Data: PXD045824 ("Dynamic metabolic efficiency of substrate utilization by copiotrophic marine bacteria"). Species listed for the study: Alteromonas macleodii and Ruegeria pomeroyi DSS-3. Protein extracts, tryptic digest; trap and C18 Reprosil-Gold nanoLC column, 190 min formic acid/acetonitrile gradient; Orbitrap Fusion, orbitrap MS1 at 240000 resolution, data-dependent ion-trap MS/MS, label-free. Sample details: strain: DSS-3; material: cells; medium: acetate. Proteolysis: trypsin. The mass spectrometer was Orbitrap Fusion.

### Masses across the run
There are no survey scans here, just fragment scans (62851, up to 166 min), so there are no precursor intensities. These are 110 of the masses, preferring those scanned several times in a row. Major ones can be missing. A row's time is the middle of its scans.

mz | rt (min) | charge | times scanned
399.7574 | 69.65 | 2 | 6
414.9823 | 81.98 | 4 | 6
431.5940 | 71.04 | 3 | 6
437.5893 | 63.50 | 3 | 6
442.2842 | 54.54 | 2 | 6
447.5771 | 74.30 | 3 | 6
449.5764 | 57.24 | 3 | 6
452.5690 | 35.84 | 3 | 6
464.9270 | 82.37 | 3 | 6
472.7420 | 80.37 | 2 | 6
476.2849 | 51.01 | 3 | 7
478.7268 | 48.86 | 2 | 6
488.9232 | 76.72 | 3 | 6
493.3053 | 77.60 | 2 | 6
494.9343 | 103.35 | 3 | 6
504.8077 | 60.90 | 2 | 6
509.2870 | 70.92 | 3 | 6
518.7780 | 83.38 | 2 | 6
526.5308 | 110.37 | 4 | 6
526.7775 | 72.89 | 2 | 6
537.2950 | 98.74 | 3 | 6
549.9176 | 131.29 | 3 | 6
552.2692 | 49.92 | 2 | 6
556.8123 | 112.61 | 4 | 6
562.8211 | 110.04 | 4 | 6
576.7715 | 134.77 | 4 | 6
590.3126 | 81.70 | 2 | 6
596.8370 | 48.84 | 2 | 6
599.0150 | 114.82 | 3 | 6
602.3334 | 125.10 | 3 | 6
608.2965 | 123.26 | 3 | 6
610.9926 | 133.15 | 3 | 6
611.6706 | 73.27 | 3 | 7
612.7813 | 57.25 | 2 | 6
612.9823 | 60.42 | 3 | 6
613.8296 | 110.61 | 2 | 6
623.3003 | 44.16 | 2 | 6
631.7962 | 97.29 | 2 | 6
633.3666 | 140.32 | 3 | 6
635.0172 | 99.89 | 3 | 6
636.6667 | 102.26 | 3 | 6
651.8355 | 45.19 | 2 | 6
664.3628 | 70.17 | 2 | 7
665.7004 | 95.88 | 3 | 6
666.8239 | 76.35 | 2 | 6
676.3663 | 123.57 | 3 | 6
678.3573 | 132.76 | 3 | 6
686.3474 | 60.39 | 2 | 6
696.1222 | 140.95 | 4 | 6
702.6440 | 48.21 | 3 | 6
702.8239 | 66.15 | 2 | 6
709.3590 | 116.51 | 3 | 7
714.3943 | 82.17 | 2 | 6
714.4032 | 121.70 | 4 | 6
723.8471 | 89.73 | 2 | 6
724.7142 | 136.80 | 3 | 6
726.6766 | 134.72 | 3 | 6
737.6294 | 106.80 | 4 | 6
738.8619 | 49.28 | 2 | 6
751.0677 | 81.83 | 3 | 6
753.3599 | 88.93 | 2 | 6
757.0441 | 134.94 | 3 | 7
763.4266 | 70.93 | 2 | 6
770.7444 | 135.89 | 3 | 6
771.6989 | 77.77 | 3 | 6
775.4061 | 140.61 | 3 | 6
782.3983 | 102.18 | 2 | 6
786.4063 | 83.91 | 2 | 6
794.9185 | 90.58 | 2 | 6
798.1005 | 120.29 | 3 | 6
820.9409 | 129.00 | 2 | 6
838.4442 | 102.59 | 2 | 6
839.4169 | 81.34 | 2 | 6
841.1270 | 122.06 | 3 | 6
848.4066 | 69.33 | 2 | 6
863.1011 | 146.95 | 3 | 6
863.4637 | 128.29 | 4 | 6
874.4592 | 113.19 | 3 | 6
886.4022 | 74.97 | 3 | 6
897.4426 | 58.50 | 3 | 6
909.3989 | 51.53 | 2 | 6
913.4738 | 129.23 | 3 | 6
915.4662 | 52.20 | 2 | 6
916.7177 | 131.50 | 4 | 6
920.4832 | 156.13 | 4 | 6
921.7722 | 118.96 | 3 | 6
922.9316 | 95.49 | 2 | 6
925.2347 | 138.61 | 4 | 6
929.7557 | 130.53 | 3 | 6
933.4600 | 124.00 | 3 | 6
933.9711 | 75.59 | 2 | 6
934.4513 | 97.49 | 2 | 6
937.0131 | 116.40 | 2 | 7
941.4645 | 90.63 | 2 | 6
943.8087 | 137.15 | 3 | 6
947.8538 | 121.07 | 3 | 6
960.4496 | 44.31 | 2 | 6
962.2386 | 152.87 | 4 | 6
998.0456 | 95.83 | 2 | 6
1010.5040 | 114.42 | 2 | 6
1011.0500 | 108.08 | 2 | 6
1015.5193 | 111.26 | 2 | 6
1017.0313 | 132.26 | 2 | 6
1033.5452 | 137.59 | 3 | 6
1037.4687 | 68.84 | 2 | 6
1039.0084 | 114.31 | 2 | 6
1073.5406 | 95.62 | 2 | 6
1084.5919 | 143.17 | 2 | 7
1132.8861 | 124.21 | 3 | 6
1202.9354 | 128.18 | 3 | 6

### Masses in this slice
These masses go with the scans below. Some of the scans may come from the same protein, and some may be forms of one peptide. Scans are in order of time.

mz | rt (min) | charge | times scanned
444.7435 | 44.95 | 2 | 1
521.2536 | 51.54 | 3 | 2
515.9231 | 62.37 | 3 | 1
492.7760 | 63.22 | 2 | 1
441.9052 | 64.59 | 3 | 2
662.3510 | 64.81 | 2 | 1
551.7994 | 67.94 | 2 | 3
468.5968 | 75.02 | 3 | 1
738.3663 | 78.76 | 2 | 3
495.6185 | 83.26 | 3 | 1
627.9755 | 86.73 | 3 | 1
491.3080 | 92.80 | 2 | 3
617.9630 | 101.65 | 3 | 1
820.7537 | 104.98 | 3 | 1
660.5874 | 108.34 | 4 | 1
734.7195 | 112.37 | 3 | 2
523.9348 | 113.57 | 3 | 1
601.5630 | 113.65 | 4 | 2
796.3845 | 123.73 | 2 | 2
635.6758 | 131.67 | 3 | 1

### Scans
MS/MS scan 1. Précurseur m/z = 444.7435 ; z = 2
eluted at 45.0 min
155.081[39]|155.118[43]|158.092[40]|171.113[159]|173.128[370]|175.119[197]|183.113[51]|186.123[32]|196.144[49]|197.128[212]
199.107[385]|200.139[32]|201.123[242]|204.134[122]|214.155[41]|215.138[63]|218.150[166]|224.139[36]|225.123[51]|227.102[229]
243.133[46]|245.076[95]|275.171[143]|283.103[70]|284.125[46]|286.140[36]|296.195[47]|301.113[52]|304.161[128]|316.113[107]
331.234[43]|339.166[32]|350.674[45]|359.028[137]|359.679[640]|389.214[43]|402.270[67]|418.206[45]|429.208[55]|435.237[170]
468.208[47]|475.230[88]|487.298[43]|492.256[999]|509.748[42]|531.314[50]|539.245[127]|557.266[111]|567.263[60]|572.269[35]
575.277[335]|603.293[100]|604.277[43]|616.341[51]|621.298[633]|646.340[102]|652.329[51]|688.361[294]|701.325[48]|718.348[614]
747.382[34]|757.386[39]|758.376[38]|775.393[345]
What it could be:
  LSLEGNAGK (prob. 0.99)
Protein: ABC transporter, ATP-binding protein (SPO0434, Q5LWA8)
Annotation:
204.134 y2
275.171 y3
389.214 y4
575.277 y6
688.361 y7
775.393 y8
201.123 b2
186.123 y2-H2O
429.208 y5-NH3
557.266 y6-H2O
757.386 y8-H2O
183.113 b2-H2O
296.195 b3-H2O
173.128 a2
283.103 internal-EGN-H2O
301.113 internal-EGN
Probable co-eluting peptide: AVPEGPYR, charge 2, m/z 444.73; its peaks: b2 171.113, y1 175.119, y3 435.237, y4 492.256, y5 621.298, y6 718.348

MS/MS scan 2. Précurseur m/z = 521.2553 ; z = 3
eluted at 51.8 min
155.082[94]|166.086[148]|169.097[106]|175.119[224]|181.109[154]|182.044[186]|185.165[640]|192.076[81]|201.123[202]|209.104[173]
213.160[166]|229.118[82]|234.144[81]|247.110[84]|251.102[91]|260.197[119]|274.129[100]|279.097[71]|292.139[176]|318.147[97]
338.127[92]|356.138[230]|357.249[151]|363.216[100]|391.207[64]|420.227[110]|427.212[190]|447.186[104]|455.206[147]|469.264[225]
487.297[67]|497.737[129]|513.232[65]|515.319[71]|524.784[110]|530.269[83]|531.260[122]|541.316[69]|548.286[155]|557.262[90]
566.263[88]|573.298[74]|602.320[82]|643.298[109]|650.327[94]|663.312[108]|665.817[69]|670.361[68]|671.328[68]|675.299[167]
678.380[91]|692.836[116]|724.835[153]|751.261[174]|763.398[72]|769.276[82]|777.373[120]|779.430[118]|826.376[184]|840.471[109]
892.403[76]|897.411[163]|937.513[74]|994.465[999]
What it could be:
  IVM(ox)AHPAYDQC(cam)IK (prob. 0.99)
Protein: Glycine--tRNA ligase alpha subunit (glyQ, Q5LTQ8)
Annotation:
260.197 y2
420.227 y3
548.286 y4
663.312 y5
826.376 y6
897.411 y7
994.465 y8
497.737 y8 2+
566.263 y9 2+
675.299 y11 2+
724.835 y12 2+
213.160 b2
531.260 y4-NH3
557.262 y9-H2O 2+
643.298 y11-CH4SO 2+
692.836 y12-CH4SO 2+
185.165 a2
318.147 internal-VM(ox)A
356.138 internal-M(ox)AH
447.186 internal-PAYD
455.206 internal-VM(ox)AH
Probable co-eluting peptide: DM(ox)TYSAPLK, charge 2, m/z 521.25; its peaks: y3 357.249, y5 515.319, y6 678.380, y7 779.430

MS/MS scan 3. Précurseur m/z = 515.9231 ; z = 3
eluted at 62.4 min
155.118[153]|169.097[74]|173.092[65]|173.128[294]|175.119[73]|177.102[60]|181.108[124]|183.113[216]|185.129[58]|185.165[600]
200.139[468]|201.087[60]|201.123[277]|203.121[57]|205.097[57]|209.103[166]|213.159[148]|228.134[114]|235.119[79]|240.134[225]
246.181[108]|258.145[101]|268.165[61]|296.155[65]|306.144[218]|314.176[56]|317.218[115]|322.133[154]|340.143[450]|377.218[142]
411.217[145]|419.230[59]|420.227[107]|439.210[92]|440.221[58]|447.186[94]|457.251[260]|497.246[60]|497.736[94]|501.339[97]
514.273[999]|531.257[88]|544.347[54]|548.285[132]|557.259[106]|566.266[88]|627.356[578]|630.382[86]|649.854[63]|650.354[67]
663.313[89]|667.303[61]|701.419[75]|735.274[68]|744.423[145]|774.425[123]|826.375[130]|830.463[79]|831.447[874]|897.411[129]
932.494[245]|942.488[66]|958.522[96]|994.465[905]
Compared with scan 2, this peptide measures about 16.00 Da lighter. Shared peaks include that scan's y3, y4, y5, y6, y7, y8, y8 2+ and y9 2+. Moved by the same mass, divided by the ion's charge: scan 2's y11 2+ to 667.303.
What it could be:
  IVMAHPAYDQC(cam)IK (prob. 0.99)
Protein: Glycine--tRNA ligase alpha subunit (glyQ, Q5LTQ8)
Annotation:
420.227 y3
548.285 y4
663.313 y5
826.375 y6
897.411 y7
994.465 y8
497.736 y8 2+
566.266 y9 2+
667.303 y11 2+
213.159 b2
531.257 y4-NH3
557.259 y9-H2O 2+
185.165 a2
340.143 internal-MAH
439.210 internal-VMAH
447.186 internal-PAYD
735.274 internal-PAYDQC(cam)
Probable co-eluting peptide: NLETKQEAEALAVK, charge 3, m/z 515.28; its peaks: b2 228.134, y2 246.181, y3 317.218, y5 501.339, y6 630.382, y7 701.419, y8 830.463, y9 958.522

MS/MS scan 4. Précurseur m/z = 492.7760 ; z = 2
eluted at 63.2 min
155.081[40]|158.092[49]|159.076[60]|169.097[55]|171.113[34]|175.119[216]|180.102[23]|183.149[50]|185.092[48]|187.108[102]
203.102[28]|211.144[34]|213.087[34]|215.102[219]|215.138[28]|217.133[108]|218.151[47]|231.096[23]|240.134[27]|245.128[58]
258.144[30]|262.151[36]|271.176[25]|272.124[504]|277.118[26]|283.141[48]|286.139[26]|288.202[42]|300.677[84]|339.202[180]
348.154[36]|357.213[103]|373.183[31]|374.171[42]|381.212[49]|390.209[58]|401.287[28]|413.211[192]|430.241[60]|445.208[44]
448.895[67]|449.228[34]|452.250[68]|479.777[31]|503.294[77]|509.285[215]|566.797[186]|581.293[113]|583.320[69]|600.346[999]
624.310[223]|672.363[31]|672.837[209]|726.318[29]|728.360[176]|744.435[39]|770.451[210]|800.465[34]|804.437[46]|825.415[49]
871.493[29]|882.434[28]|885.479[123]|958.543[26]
What it could be:
  VDGLPLQSR (prob. 0.99)
Protein: Endolytic murein transglycosylase (mltG, Q5LR61)
Annotation:
175.119 y1
262.151 y2
390.209 y3
503.294 y4
600.346 y5
300.677 y5 2+
770.451 y7
885.479 y8
215.102 b2
272.124 b3
158.092 y1-NH3
373.183 y3-NH3
583.320 y5-NH3
187.108 a2
171.113 internal-GL
183.149 internal-LP-CO
211.144 internal-LP
286.139 internal-DGL
339.202 internal-PLQ

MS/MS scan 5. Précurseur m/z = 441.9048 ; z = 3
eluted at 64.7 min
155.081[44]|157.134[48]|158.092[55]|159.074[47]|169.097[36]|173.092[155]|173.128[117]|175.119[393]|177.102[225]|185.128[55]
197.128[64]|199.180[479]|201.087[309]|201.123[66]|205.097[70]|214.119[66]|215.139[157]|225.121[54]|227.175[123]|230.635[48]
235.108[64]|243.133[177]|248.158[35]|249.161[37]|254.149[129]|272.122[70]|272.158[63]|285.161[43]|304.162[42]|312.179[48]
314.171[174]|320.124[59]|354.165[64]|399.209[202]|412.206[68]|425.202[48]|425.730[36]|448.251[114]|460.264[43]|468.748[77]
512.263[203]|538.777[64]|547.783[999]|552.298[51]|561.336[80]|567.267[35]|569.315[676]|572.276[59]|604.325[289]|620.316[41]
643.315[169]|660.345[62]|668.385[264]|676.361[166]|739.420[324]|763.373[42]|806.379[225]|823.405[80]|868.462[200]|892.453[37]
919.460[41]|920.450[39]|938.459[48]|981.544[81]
What it could be:
  AAAELEAVGLSHR (prob. 0.99)
Protein: ABC transporter, ATP-binding protein (SPO0434, Q5LWA8)
Annotation:
175.119 y1
312.179 y2
399.209 y3
569.315 y5
285.161 y5 2+
668.385 y6
739.420 y7
868.462 y8
981.544 y9
214.119 b3
158.092 y1-NH3
425.730 y8-H2O 2+
272.122 internal-AAE
314.171 internal-AEL

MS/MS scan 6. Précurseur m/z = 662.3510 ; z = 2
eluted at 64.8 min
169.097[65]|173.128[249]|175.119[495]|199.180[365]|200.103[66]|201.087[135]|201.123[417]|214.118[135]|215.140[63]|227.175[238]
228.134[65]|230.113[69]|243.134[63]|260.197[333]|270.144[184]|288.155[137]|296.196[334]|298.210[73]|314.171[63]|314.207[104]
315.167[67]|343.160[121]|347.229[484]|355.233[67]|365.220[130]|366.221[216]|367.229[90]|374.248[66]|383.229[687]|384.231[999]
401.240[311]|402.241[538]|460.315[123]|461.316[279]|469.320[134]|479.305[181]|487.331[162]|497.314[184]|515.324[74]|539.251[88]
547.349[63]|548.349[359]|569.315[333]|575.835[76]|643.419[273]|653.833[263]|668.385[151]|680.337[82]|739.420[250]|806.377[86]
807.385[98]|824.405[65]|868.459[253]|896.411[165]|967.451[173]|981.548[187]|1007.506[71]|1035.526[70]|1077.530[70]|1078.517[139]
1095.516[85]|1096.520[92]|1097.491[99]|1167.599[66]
The same neutral mass as scan 5, at another charge and at about the same time. Recurring here: that scan's b3, y1, y5, y6, y7, y8 and y9.
What it could be:
  AAAELEAVGLSHR (prob. 0.99)
Protein: ABC transporter, ATP-binding protein (SPO0434, Q5LWA8)
Annotation:
175.119 y1
569.315 y5
668.385 y6
739.420 y7
868.459 y8
981.548 y9
214.118 b3
343.160 b4
315.167 a4
Probable co-eluting peptide: LLQASEYNVER, charge 2, m/z 661.34; its peaks: b2 227.175, b3 355.233, y5 680.337, y7 896.411, y8 967.451

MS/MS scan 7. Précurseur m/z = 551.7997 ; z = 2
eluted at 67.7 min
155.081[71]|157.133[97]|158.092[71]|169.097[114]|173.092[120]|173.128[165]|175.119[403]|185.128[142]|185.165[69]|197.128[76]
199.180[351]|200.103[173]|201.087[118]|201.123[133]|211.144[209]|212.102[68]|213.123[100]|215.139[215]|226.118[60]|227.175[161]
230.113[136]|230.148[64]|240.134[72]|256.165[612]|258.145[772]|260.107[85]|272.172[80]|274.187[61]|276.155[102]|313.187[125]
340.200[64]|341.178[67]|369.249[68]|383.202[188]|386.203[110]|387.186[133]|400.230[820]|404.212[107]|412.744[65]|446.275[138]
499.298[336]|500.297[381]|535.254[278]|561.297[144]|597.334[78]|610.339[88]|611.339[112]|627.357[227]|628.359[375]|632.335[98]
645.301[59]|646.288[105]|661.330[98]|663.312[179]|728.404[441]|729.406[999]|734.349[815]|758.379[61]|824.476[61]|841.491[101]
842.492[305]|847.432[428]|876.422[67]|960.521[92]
What it could be:
  AALLAQMQEK (prob. 0.99)
Protein: Endolytic murein transglycosylase (mltG, Q5LR61)
Annotation:
276.155 y2
404.212 y3
535.254 y4
663.312 y5
734.349 y6
847.432 y7
960.521 y8
256.165 b3
369.249 b4
258.145 y2-H2O
386.203 y3-H2O
387.186 y3-NH3
645.301 y5-H2O
646.288 y5-NH3
313.187 internal-LAQ

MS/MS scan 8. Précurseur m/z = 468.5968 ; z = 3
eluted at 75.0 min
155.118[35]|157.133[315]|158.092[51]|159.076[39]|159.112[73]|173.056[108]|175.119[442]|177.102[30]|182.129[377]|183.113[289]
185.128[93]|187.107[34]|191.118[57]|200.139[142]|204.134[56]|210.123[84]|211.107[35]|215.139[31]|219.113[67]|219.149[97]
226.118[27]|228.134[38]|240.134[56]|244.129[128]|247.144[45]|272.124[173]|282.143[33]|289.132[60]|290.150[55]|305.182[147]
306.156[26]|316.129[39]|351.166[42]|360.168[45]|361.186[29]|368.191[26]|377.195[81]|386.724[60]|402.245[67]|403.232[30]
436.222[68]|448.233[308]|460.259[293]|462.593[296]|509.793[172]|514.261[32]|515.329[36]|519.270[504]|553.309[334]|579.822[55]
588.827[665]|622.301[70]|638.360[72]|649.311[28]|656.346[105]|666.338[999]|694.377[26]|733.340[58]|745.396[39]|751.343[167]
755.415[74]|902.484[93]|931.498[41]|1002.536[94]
What it could be:
  QVASVFVNRLDR (prob. 0.99)
Protein: Endolytic murein transglycosylase (mltG, Q5LR61)
Annotation:
175.119 y1
403.232 y3
386.724 y6 2+
460.259 y7 2+
509.793 y8 2+
553.309 y9 2+
588.827 y10 2+
638.360 y11 2+
228.134 b2
158.092 y1-NH3
656.346 y5-NH3
755.415 y6-NH3
902.484 y7-NH3
579.822 y10-H2O 2+
210.123 b2-H2O
211.107 b2-NH3
282.143 b3-NH3
368.191 b4-H2O
200.139 a2
462.593 precursor-H2O 3+
361.186 internal-FVN
Probable co-eluting peptide: DGVFAAAMR, charge 2, m/z 469.23; its peaks: b2 173.056, b3 272.124, y2 306.156, y3 377.195, y4 448.233, y5 519.270, y6 666.338

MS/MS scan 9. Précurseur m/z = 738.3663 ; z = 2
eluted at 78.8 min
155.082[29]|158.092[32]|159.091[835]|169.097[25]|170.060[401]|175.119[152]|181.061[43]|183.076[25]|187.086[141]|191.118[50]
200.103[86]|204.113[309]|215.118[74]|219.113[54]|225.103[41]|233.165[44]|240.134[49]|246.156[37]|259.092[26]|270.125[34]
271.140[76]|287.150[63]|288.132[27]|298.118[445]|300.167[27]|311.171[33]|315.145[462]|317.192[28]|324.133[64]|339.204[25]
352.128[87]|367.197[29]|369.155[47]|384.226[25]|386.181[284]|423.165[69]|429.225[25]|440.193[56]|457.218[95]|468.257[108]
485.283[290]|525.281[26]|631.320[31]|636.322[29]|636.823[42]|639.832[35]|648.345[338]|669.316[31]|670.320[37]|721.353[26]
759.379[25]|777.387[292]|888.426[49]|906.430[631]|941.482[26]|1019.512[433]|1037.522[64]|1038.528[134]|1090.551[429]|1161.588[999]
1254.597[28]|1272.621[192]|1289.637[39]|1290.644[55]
What it could be:
  WQAAIEEYPAAAR (prob. 0.99)
Protein: Precorrin-6A synthase [deacetylating] (cobF, Q5LPH4)
Annotation:
175.119 y1
246.156 y2
317.192 y3
485.283 y5
648.345 y6
777.387 y7
906.430 y8
1019.512 y9
1090.551 y10
1161.588 y11
1289.637 y12
315.145 b2
386.181 b3
457.218 b4
158.092 y1-NH3
300.167 y3-NH3
468.257 y5-NH3
631.320 y6-NH3
759.379 y7-H2O
888.426 y8-H2O
1272.621 y12-NH3
636.322 y12-H2O 2+
298.118 b2-NH3
369.155 b3-NH3
440.193 b4-NH3
287.150 a2
429.225 a4
169.097 internal-PA
200.103 internal-QA
240.134 internal-PAA
259.092 internal-EE
271.140 internal-QAA
311.171 internal-PAAA
384.226 internal-QAAI
159.091 Imm-W
636.823 y12-H2O 2+ isotope
1290.644 y12 isotope

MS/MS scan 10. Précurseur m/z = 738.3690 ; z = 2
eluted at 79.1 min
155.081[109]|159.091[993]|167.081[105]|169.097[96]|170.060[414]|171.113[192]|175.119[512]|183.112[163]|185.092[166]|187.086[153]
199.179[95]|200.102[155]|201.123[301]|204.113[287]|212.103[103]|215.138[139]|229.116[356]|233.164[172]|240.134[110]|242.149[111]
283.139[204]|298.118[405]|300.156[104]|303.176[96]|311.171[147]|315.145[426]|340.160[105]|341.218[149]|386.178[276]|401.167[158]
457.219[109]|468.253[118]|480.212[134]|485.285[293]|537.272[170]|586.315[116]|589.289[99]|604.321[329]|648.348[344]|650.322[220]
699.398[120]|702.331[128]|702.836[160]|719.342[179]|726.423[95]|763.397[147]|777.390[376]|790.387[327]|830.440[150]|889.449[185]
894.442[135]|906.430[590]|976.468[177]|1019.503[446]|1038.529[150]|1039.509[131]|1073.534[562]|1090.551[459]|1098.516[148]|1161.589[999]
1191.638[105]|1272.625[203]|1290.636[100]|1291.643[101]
The same precursor as scan 9 and at about the same time. Shared peaks include scan 9's b4, y1, y5, y6, y7, y8, y10 and y11.
What it could be:
  WQAAIEEYPAAAR (prob. 0.99)
Protein: Precorrin-6A synthase [deacetylating] (cobF, Q5LPH4)
Annotation:
175.119 y1
485.285 y5
648.348 y6
777.390 y7
906.430 y8
1090.551 y10
1161.589 y11
315.145 b2
386.178 b3
457.219 b4
468.253 y5-NH3
1073.534 y10-NH3
537.272 y10-NH3 2+
1272.625 y12-NH3
298.118 b2-NH3
169.097 internal-PA
200.102 internal-QA
240.134 internal-PAA
311.171 internal-PAAA
159.091 Imm-W

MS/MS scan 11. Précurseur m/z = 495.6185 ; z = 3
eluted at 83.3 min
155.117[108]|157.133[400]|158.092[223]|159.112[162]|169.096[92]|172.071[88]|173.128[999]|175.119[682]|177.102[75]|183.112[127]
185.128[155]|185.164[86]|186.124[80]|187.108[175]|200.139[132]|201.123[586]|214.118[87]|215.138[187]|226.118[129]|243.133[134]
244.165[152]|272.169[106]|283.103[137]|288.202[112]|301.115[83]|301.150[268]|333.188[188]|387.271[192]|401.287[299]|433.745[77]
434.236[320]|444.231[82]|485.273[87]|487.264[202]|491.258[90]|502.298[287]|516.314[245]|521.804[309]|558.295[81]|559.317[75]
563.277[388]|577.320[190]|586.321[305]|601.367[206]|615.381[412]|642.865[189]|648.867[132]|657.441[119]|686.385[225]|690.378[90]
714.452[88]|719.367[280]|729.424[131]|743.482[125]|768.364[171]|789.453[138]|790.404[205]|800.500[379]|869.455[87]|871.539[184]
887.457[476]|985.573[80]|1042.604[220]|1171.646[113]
Relative to scan 1, this peptide measures about 596.36 Da heavier. Recurring here: scan 1's b2. Moved by the same mass: scan 1's y2 to 800.500 (y7 here), y3 to 871.539 (y8 here), y4 to 985.573 (y9 here), y6 to 1171.646 (y11 here).
What it could be:
  LSLEGNAGKVDILR (prob. 0.99)
Protein: ABC transporter, ATP-binding protein (SPO0434, Q5LWA8)
Annotation:
175.119 y1
288.202 y2
401.287 y3
516.314 y4
615.381 y5
743.482 y6
800.500 y7
871.539 y8
985.573 y9
1042.604 y10
521.804 y10 2+
1171.646 y11
586.321 y11 2+
642.865 y12 2+
686.385 y13 2+
201.123 b2
485.273 b10 2+
158.092 y1-NH3
577.320 y11-H2O 2+
183.112 b2-H2O
173.128 a2
172.071 internal-GN
186.124 internal-GK
215.138 internal-LE-CO
243.133 internal-LE
283.103 internal-EGN-H2O
301.115 internal-EGN
Probable co-eluting peptide: NAAREPEIVDLVR, charge 3, m/z 494.61; its peaks: y3 387.271, y4 502.298, y5 601.367, y6 714.452, b7 768.364

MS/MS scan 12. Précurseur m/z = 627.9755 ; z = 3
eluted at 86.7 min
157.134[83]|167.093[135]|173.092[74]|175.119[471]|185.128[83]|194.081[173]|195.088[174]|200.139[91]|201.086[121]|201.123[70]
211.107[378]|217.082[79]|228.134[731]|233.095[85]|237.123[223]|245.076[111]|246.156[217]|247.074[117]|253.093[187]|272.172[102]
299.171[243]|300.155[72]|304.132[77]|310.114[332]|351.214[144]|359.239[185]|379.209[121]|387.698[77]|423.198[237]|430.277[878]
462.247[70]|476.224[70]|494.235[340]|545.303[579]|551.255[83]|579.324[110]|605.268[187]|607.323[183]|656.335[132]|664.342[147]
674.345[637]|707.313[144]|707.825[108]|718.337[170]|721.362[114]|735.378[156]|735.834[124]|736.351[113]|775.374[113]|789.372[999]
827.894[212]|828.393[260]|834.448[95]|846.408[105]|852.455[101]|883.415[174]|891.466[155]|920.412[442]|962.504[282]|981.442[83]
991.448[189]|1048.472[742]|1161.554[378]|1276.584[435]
What it could be:
  VQALGHDLGAMDEDALAR (prob. 0.99)
Protein: ABC transporter, ATP-binding protein (SPO0434, Q5LWA8)
Annotation:
175.119 y1
246.156 y2
359.239 y3
430.277 y4
545.303 y5
674.345 y6
789.372 y7
920.412 y8
991.448 y9
1048.472 y10
1161.554 y11
1276.584 y12
735.834 y14 2+
827.894 y16 2+
228.134 b2
299.171 b3
721.362 b7
834.448 b8
891.466 b9
962.504 b10
656.335 y6-H2O
883.415 y17-NH3 2+
211.107 b2-NH3
200.139 a2
157.134 internal-AL-CO
167.093 internal-GH-CO
185.128 internal-AL
195.088 internal-GH
217.082 internal-DE-CO
245.076 internal-DE
247.074 internal-MD
253.093 internal-HD
300.155 internal-DAL
310.114 internal-GHD
379.209 internal-ALGH
423.198 internal-LGHD
828.393 y16 2+ isotope

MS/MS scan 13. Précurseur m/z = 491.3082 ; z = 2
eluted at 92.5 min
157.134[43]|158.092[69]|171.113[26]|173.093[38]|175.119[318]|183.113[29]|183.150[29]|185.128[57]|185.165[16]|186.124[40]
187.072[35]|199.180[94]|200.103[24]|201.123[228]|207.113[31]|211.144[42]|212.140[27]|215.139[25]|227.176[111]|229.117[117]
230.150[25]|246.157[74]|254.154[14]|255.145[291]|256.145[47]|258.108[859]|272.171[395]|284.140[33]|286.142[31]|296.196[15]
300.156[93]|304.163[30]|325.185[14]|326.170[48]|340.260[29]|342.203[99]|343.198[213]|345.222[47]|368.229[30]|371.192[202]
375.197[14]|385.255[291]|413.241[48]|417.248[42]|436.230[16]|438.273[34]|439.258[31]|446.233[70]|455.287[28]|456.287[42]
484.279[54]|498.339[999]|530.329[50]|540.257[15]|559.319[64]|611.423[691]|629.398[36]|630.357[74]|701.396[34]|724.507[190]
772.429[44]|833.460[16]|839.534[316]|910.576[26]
What it could be:
  AADLILIPR (prob. 0.99)
Protein: Precorrin-6A synthase [deacetylating] (cobF, Q5LPH4)
Annotation:
175.119 y1
272.171 y2
385.255 y3
498.339 y4
611.423 y5
724.507 y6
839.534 y7
910.576 y8
258.108 b3
371.192 b4
484.279 b5
158.092 y1-NH3
255.145 y2-NH3
368.229 y3-NH3
343.198 a4
183.150 internal-IP-CO
187.072 internal-AD
199.180 internal-LI-CO
201.123 internal-DL-CO
211.144 internal-IP
227.176 internal-LI
229.117 internal-DL
300.156 internal-ADL
340.260 internal-LIL
342.203 internal-DLI
413.241 internal-ADLI
455.287 internal-DLIL
Probable co-eluting peptide: VADLTAQAAALAEAR, charge 3, m/z 490.93; its peaks: b2 171.113, y2 246.157, b3 286.142, y3 375.197, y4 446.233, y5 559.319, y6 630.357, y7 701.396, y8 772.429

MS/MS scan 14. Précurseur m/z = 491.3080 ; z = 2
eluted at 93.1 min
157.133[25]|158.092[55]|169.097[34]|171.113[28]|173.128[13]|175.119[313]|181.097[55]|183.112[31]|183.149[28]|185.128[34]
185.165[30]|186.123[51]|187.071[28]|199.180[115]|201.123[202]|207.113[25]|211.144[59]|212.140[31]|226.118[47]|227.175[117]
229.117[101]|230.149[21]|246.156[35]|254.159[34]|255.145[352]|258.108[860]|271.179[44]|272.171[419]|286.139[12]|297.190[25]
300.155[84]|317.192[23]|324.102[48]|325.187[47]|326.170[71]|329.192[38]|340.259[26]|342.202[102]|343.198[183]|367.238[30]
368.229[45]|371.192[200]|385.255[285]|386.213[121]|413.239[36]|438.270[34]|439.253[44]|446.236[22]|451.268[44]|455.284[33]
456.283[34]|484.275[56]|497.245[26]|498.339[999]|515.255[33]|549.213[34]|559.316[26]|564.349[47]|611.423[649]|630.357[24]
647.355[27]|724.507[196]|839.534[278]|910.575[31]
Same precursor as scan 13. The peaks in common include that scan's y1, y2, y3, y4, y5, y6, y7 and y8.
What it could be:
  AADLILIPR (prob. 0.99)
Protein: Precorrin-6A synthase [deacetylating] (cobF, Q5LPH4)
Annotation:
175.119 y1
272.171 y2
385.255 y3
498.339 y4
611.423 y5
724.507 y6
839.534 y7
910.575 y8
258.108 b3
371.192 b4
484.275 b5
158.092 y1-NH3
254.159 y2-H2O
255.145 y2-NH3
368.229 y3-NH3
343.198 a4
456.283 a5
183.149 internal-IP-CO
187.071 internal-AD
199.180 internal-LI-CO
201.123 internal-DL-CO
211.144 internal-IP
227.175 internal-LI
229.117 internal-DL
300.155 internal-ADL
340.259 internal-LIL
342.202 internal-DLI
413.239 internal-ADLI
455.284 internal-DLIL
Probable co-eluting peptide: VADLTAQAAALAEAR, charge 3, m/z 490.93; its peaks: b2 171.113, y2 246.156, b3 286.139, y4 446.236, y5 559.316, y6 630.357

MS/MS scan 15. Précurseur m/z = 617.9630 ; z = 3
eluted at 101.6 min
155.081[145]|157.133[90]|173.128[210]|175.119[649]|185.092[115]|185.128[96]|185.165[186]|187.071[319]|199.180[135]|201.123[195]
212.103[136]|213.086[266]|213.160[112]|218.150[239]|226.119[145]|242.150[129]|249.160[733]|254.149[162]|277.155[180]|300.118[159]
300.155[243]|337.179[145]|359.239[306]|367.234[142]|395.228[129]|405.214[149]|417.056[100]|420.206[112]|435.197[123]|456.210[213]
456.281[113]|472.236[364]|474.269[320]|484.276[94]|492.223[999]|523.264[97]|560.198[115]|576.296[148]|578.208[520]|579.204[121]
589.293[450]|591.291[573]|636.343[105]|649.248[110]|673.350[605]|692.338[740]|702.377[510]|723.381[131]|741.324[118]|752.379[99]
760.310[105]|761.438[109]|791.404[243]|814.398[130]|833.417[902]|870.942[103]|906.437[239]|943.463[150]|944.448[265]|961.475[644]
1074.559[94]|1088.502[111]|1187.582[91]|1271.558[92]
What it could be:
  EGLLAPDSYDVTVGMER (prob. 0.99)
Protein: Endolytic murein transglycosylase (mltG, Q5LR61)
Annotation:
175.119 y1
435.197 y3
492.223 y4
591.291 y5
692.338 y6
791.404 y7
906.437 y8
1271.558 y11
833.417 y15 2+
187.071 b2
300.155 b3
484.276 b5
395.228 b4-H2O
456.281 a5
300.118 internal-PDS
578.208 internal-PDSYD

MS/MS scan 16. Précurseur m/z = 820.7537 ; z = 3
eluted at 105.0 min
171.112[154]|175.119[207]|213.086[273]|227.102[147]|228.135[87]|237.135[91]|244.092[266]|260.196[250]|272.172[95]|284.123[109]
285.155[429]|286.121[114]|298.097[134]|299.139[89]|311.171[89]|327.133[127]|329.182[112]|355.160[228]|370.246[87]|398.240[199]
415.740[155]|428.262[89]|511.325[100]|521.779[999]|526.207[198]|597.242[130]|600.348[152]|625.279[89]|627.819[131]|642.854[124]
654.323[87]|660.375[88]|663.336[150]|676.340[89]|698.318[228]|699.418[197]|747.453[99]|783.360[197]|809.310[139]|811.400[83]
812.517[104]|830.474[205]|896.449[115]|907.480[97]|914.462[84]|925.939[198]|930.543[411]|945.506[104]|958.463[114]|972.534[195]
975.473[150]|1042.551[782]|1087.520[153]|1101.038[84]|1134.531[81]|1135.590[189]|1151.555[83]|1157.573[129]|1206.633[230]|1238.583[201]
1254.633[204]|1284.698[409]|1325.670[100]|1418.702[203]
What it could be:
  GLNLLVHC(cam)LDAPDPDAVRDEIK (prob. 0.99)
Protein: PH adaption potassium efflux system protein PhaE (phaE, Q5LPF2)
Annotation:
260.196 y2
660.375 y5
830.474 y7
415.740 y7 2+
945.506 y8
1042.551 y9
521.779 y9 2+
1157.573 y10
1254.633 y11
627.819 y11 2+
1325.670 y12
663.336 y12 2+
925.939 y16 2+
975.473 y17 2+
171.112 b2
285.155 b3
398.240 b4
511.325 b5
747.453 b7
907.480 b8
1135.590 b10
1206.633 b11
1418.702 b13
1101.038 b20 2+
370.246 a4
213.086 internal-PD
228.135 internal-LN
237.135 internal-VH
284.123 internal-DAP
298.097 internal-HC(cam)
526.207 internal-HC(cam)LD
654.323 internal-PDAVRD
Probable co-eluting peptide: LKGTQSYADIAGADVC(cam)IVTAGVPR, charge 3, m/z 821.42; its peaks: y1 175.119, y2 272.172, y4 428.262, y6 600.348, y7 699.418, y9 972.534

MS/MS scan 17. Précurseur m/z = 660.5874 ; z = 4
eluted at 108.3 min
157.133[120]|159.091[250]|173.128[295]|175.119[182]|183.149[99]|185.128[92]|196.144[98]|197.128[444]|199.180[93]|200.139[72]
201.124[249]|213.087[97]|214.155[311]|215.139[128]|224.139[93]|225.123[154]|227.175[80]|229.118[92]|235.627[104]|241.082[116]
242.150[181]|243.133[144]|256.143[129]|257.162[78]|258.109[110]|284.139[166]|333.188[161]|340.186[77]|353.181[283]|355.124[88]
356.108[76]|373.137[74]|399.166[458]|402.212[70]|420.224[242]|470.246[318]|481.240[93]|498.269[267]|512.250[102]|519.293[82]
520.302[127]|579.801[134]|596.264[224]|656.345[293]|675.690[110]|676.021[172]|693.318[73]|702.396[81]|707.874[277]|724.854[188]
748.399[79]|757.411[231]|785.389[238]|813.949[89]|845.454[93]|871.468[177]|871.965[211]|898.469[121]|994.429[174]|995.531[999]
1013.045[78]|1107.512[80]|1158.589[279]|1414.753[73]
What it could be: unassigned
Several fragments fit a peptide of similar m/z: QLQEDPWDLVGAKYPLESVHTGR, charge 4, m/z 660.34; its peaks: y1 175.119, b2 242.150, y3 333.188, y4 470.246, y6 656.345, y7 785.389, y8 898.469, y9 995.531, y10 1158.589, y13 1414.753

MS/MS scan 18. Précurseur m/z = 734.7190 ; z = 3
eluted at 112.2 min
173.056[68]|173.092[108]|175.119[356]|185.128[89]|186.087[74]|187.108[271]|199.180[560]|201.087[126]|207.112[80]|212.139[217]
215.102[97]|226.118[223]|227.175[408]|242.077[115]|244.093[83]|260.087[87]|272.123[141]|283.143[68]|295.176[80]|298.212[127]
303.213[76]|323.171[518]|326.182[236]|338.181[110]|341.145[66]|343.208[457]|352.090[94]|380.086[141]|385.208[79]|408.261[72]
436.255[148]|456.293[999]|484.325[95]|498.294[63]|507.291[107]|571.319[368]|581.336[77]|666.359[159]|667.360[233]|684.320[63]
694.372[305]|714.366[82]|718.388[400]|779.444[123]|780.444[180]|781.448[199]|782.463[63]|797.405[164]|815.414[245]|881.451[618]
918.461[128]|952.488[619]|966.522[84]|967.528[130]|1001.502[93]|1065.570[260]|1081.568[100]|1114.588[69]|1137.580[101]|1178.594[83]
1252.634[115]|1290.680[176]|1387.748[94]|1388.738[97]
What it could be:
  IIAEATDTPPQIAYFDIPAR (prob. 0.99)
Protein: Precorrin-6A synthase [deacetylating] (cobF, Q5LPH4)
Annotation:
175.119 y1
343.208 y3
456.293 y4
571.319 y5
718.388 y6
881.451 y7
952.488 y8
1065.570 y9
1290.680 y11
1387.748 y12
694.372 y12 2+
227.175 b2
298.212 b3
498.294 b5
714.366 b7
815.414 b8
1137.580 b11
326.182 y3-NH3
797.405 b8-H2O
199.180 a2
173.092 internal-AT
185.128 internal-IA
201.087 internal-AE
226.118 internal-PQ
272.123 internal-AEA
323.171 internal-PPQ
385.208 internal-IAEA
436.255 internal-PPQI
507.291 internal-PPQIA

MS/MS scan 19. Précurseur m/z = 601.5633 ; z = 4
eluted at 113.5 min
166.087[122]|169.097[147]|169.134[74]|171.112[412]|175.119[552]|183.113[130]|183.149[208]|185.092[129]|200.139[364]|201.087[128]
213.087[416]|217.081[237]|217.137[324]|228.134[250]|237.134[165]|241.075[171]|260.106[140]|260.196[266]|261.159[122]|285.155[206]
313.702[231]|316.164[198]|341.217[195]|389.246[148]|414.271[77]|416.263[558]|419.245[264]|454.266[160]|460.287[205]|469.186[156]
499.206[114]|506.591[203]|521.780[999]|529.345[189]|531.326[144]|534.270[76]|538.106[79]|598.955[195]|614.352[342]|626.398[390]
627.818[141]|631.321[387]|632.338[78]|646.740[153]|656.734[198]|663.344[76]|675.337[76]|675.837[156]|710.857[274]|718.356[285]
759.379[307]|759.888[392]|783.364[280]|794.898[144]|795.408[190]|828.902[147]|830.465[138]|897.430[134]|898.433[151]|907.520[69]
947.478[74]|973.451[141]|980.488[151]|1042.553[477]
Compared with scan 16, the neutral mass is about 57.02 Da lighter. Shared peaks include scan 16's b2, b3, y2, y7, y9, y9 2+, y11 2+ and y12 2+. Moved by the same mass, divided by the ion's charge: that scan's y16 2+ to 897.430.
What it could be:
  GLNLLVHCLDAPDPDAVRDEIK (prob. 0.90)
Protein: PH adaption potassium efflux system protein PhaE (phaE, Q5LPF2)
Annotation:
260.196 y2
389.246 y3
830.465 y7
1042.553 y9
521.780 y9 2+
627.818 y11 2+
663.344 y12 2+
828.902 y15 2+
897.430 y16 2+
171.112 b2
285.155 b3
341.217 internal-LNL
469.186 internal-HCLD

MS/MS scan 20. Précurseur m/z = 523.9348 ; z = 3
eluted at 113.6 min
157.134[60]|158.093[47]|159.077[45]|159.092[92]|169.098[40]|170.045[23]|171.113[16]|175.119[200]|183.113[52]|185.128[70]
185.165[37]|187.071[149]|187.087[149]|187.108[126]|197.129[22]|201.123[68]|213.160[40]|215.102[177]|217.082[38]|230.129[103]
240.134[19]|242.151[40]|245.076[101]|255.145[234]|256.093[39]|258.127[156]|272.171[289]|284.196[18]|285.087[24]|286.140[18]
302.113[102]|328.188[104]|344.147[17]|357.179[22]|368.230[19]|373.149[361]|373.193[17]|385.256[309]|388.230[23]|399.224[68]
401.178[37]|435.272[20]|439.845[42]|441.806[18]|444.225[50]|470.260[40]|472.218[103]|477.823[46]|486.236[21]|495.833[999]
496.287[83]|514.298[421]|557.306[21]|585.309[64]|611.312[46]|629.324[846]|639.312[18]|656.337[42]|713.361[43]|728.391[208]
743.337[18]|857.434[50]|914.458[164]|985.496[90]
What it could be:
  AWDVLAGEVDELPR (prob. 0.99)
Protein: Endolytic murein transglycosylase (mltG, Q5LR61)
Annotation:
175.119 y1
272.171 y2
385.256 y3
514.298 y4
629.324 y5
728.391 y6
857.434 y7
914.458 y8
985.496 y9
373.149 b3
472.218 b4
585.309 b5
656.337 b6
713.361 b7
158.093 y1-NH3
255.145 y2-NH3
368.230 y3-NH3
496.287 y4-H2O
611.312 y5-H2O
230.129 a2
444.225 a4
557.306 a5
157.134 internal-LA-CO
159.077 internal-GE-CO
185.128 internal-LA
185.165 internal-VL-CO
187.071 internal-GE
187.108 internal-DV-CO
213.160 internal-VL
215.102 internal-DV
217.082 internal-DE-CO
242.151 internal-LAG
245.076 internal-DE
284.196 internal-VLA
286.140 internal-GEV
302.113 internal-WD
328.188 internal-DVL
344.147 internal-EVD
357.179 internal-AGEV
399.224 internal-DVLA
401.178 internal-WDV
159.092 Imm-W

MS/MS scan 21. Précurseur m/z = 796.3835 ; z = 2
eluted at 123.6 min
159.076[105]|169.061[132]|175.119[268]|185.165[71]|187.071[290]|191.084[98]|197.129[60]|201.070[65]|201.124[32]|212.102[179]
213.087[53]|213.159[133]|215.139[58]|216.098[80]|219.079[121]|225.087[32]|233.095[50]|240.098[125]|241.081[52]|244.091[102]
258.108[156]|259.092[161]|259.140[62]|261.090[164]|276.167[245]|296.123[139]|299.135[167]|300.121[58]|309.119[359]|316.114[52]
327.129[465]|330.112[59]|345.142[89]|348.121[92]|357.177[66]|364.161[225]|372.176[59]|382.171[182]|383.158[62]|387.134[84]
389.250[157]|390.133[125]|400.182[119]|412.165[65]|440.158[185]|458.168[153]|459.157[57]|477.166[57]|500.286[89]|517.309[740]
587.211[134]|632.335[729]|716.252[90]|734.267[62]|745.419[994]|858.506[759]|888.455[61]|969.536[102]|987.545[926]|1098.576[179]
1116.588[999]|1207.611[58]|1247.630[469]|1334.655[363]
What it could be:
  EGASMEEIIDQITR (prob. 0.99)
Protein: Endolytic murein transglycosylase (mltG, Q5LR61)
Annotation:
175.119 y1
276.167 y2
389.250 y3
517.309 y4
632.335 y5
745.419 y6
858.506 y7
987.545 y8
1116.588 y9
1247.630 y10
1334.655 y11
187.071 b2
258.108 b3
345.142 b4
734.267 b7
259.140 y2-NH3
500.286 y4-NH3
969.536 y8-H2O
1098.576 y9-H2O
169.061 b2-H2O
240.098 b3-H2O
327.129 b4-H2O
458.168 b5-H2O
587.211 b6-H2O
716.252 b7-H2O
159.076 a2
191.084 internal-SM-CO
197.129 internal-IT-H2O
201.070 internal-SM-H2O
215.139 internal-IT
216.098 internal-GAS
219.079 internal-SM
233.095 internal-ME-CO
241.081 internal-EE-H2O
244.091 internal-DQ
259.092 internal-EE
261.090 internal-ME
330.112 internal-SME-H2O
348.121 internal-SME
357.177 internal-IDQ
372.176 internal-EEI
390.133 internal-MEE
477.166 internal-SMEE

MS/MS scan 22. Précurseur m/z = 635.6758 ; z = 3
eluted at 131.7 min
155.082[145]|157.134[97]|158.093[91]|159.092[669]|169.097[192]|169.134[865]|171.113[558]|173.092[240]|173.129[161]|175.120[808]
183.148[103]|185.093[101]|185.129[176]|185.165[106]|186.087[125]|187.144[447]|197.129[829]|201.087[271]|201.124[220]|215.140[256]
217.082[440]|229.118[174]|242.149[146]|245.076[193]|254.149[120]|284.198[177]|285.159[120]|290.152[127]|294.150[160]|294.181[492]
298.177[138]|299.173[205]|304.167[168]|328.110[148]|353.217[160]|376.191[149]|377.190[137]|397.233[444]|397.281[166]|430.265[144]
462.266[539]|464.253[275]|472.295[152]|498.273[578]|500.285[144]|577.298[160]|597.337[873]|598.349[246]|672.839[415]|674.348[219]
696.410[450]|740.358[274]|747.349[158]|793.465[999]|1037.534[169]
What it could be:
  VALLIWGDPSLYDSSLR (prob. 0.99)
Protein: Precorrin-6A synthase [deacetylating] (cobF, Q5LPH4)
Annotation:
175.120 y1
462.266 y4
577.298 y5
740.358 y6
1037.534 y9
171.113 b2
284.198 b3
397.281 b4
158.093 y1-NH3
298.177 internal-PSL
159.092 Imm-W

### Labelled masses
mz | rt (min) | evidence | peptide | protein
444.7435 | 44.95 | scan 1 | LSLEGNAGK | ABC transporter, ATP-binding protein (Q5LWA8)
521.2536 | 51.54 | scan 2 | IVM(ox)AHPAYDQC(cam)IK | glyQ
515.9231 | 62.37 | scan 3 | IVMAHPAYDQC(cam)IK | glyQ
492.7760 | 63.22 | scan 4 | VDGLPLQSR | mltG
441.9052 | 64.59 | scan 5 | AAAELEAVGLSHR | ABC transporter, ATP-binding protein (Q5LWA8)
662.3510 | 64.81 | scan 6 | AAAELEAVGLSHR | ABC transporter, ATP-binding protein (Q5LWA8)
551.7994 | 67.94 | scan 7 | AALLAQMQEK | mltG
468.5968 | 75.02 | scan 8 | QVASVFVNRLDR | mltG
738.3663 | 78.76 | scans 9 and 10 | WQAAIEEYPAAAR | cobF
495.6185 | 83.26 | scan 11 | LSLEGNAGKVDILR | ABC transporter, ATP-binding protein (Q5LWA8)
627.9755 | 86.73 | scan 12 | VQALGHDLGAMDEDALAR | ABC transporter, ATP-binding protein (Q5LWA8)
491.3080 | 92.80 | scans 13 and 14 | AADLILIPR | cobF
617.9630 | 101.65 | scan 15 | EGLLAPDSYDVTVGMER | mltG
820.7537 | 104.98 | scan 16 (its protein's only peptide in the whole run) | GLNLLVHC(cam)LDAPDPDAVRDEIK | phaE (rests on one peptide)
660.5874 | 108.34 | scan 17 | unlabelled | -
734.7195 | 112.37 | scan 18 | IIAEATDTPPQIAYFDIPAR | cobF
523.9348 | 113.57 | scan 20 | AWDVLAGEVDELPR | mltG
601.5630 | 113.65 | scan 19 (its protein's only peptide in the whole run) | GLNLLVHCLDAPDPDAVRDEIK | phaE (rests on one peptide)
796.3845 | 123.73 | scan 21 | EGASMEEIIDQITR | mltG
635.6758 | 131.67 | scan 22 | VALLIWGDPSLYDSSLR | cobF

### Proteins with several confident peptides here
- Scans 1, 5, 6, 11 and 12: 4 peptides of ABC transporter, ATP-binding protein (SPO0434, Q5LWA8). These scans cover residues 13-26, 66-83 and 124-136 of its 231 residues.
- Scans 4, 7, 8, 15, 20 and 21: 6 peptides of Endolytic murein transglycosylase (mltG, Q5LR61). These scans cover residues 92-105, 185-225, 238-246 and 268-279 of its 384 residues.
- Scans 9, 10, 13, 14, 18 and 22: 4 peptides of Precorrin-6A synthase [deacetylating] (cobF, Q5LPH4). These scans cover residues 27-35, 50-69 and 90-119 of its 247 residues.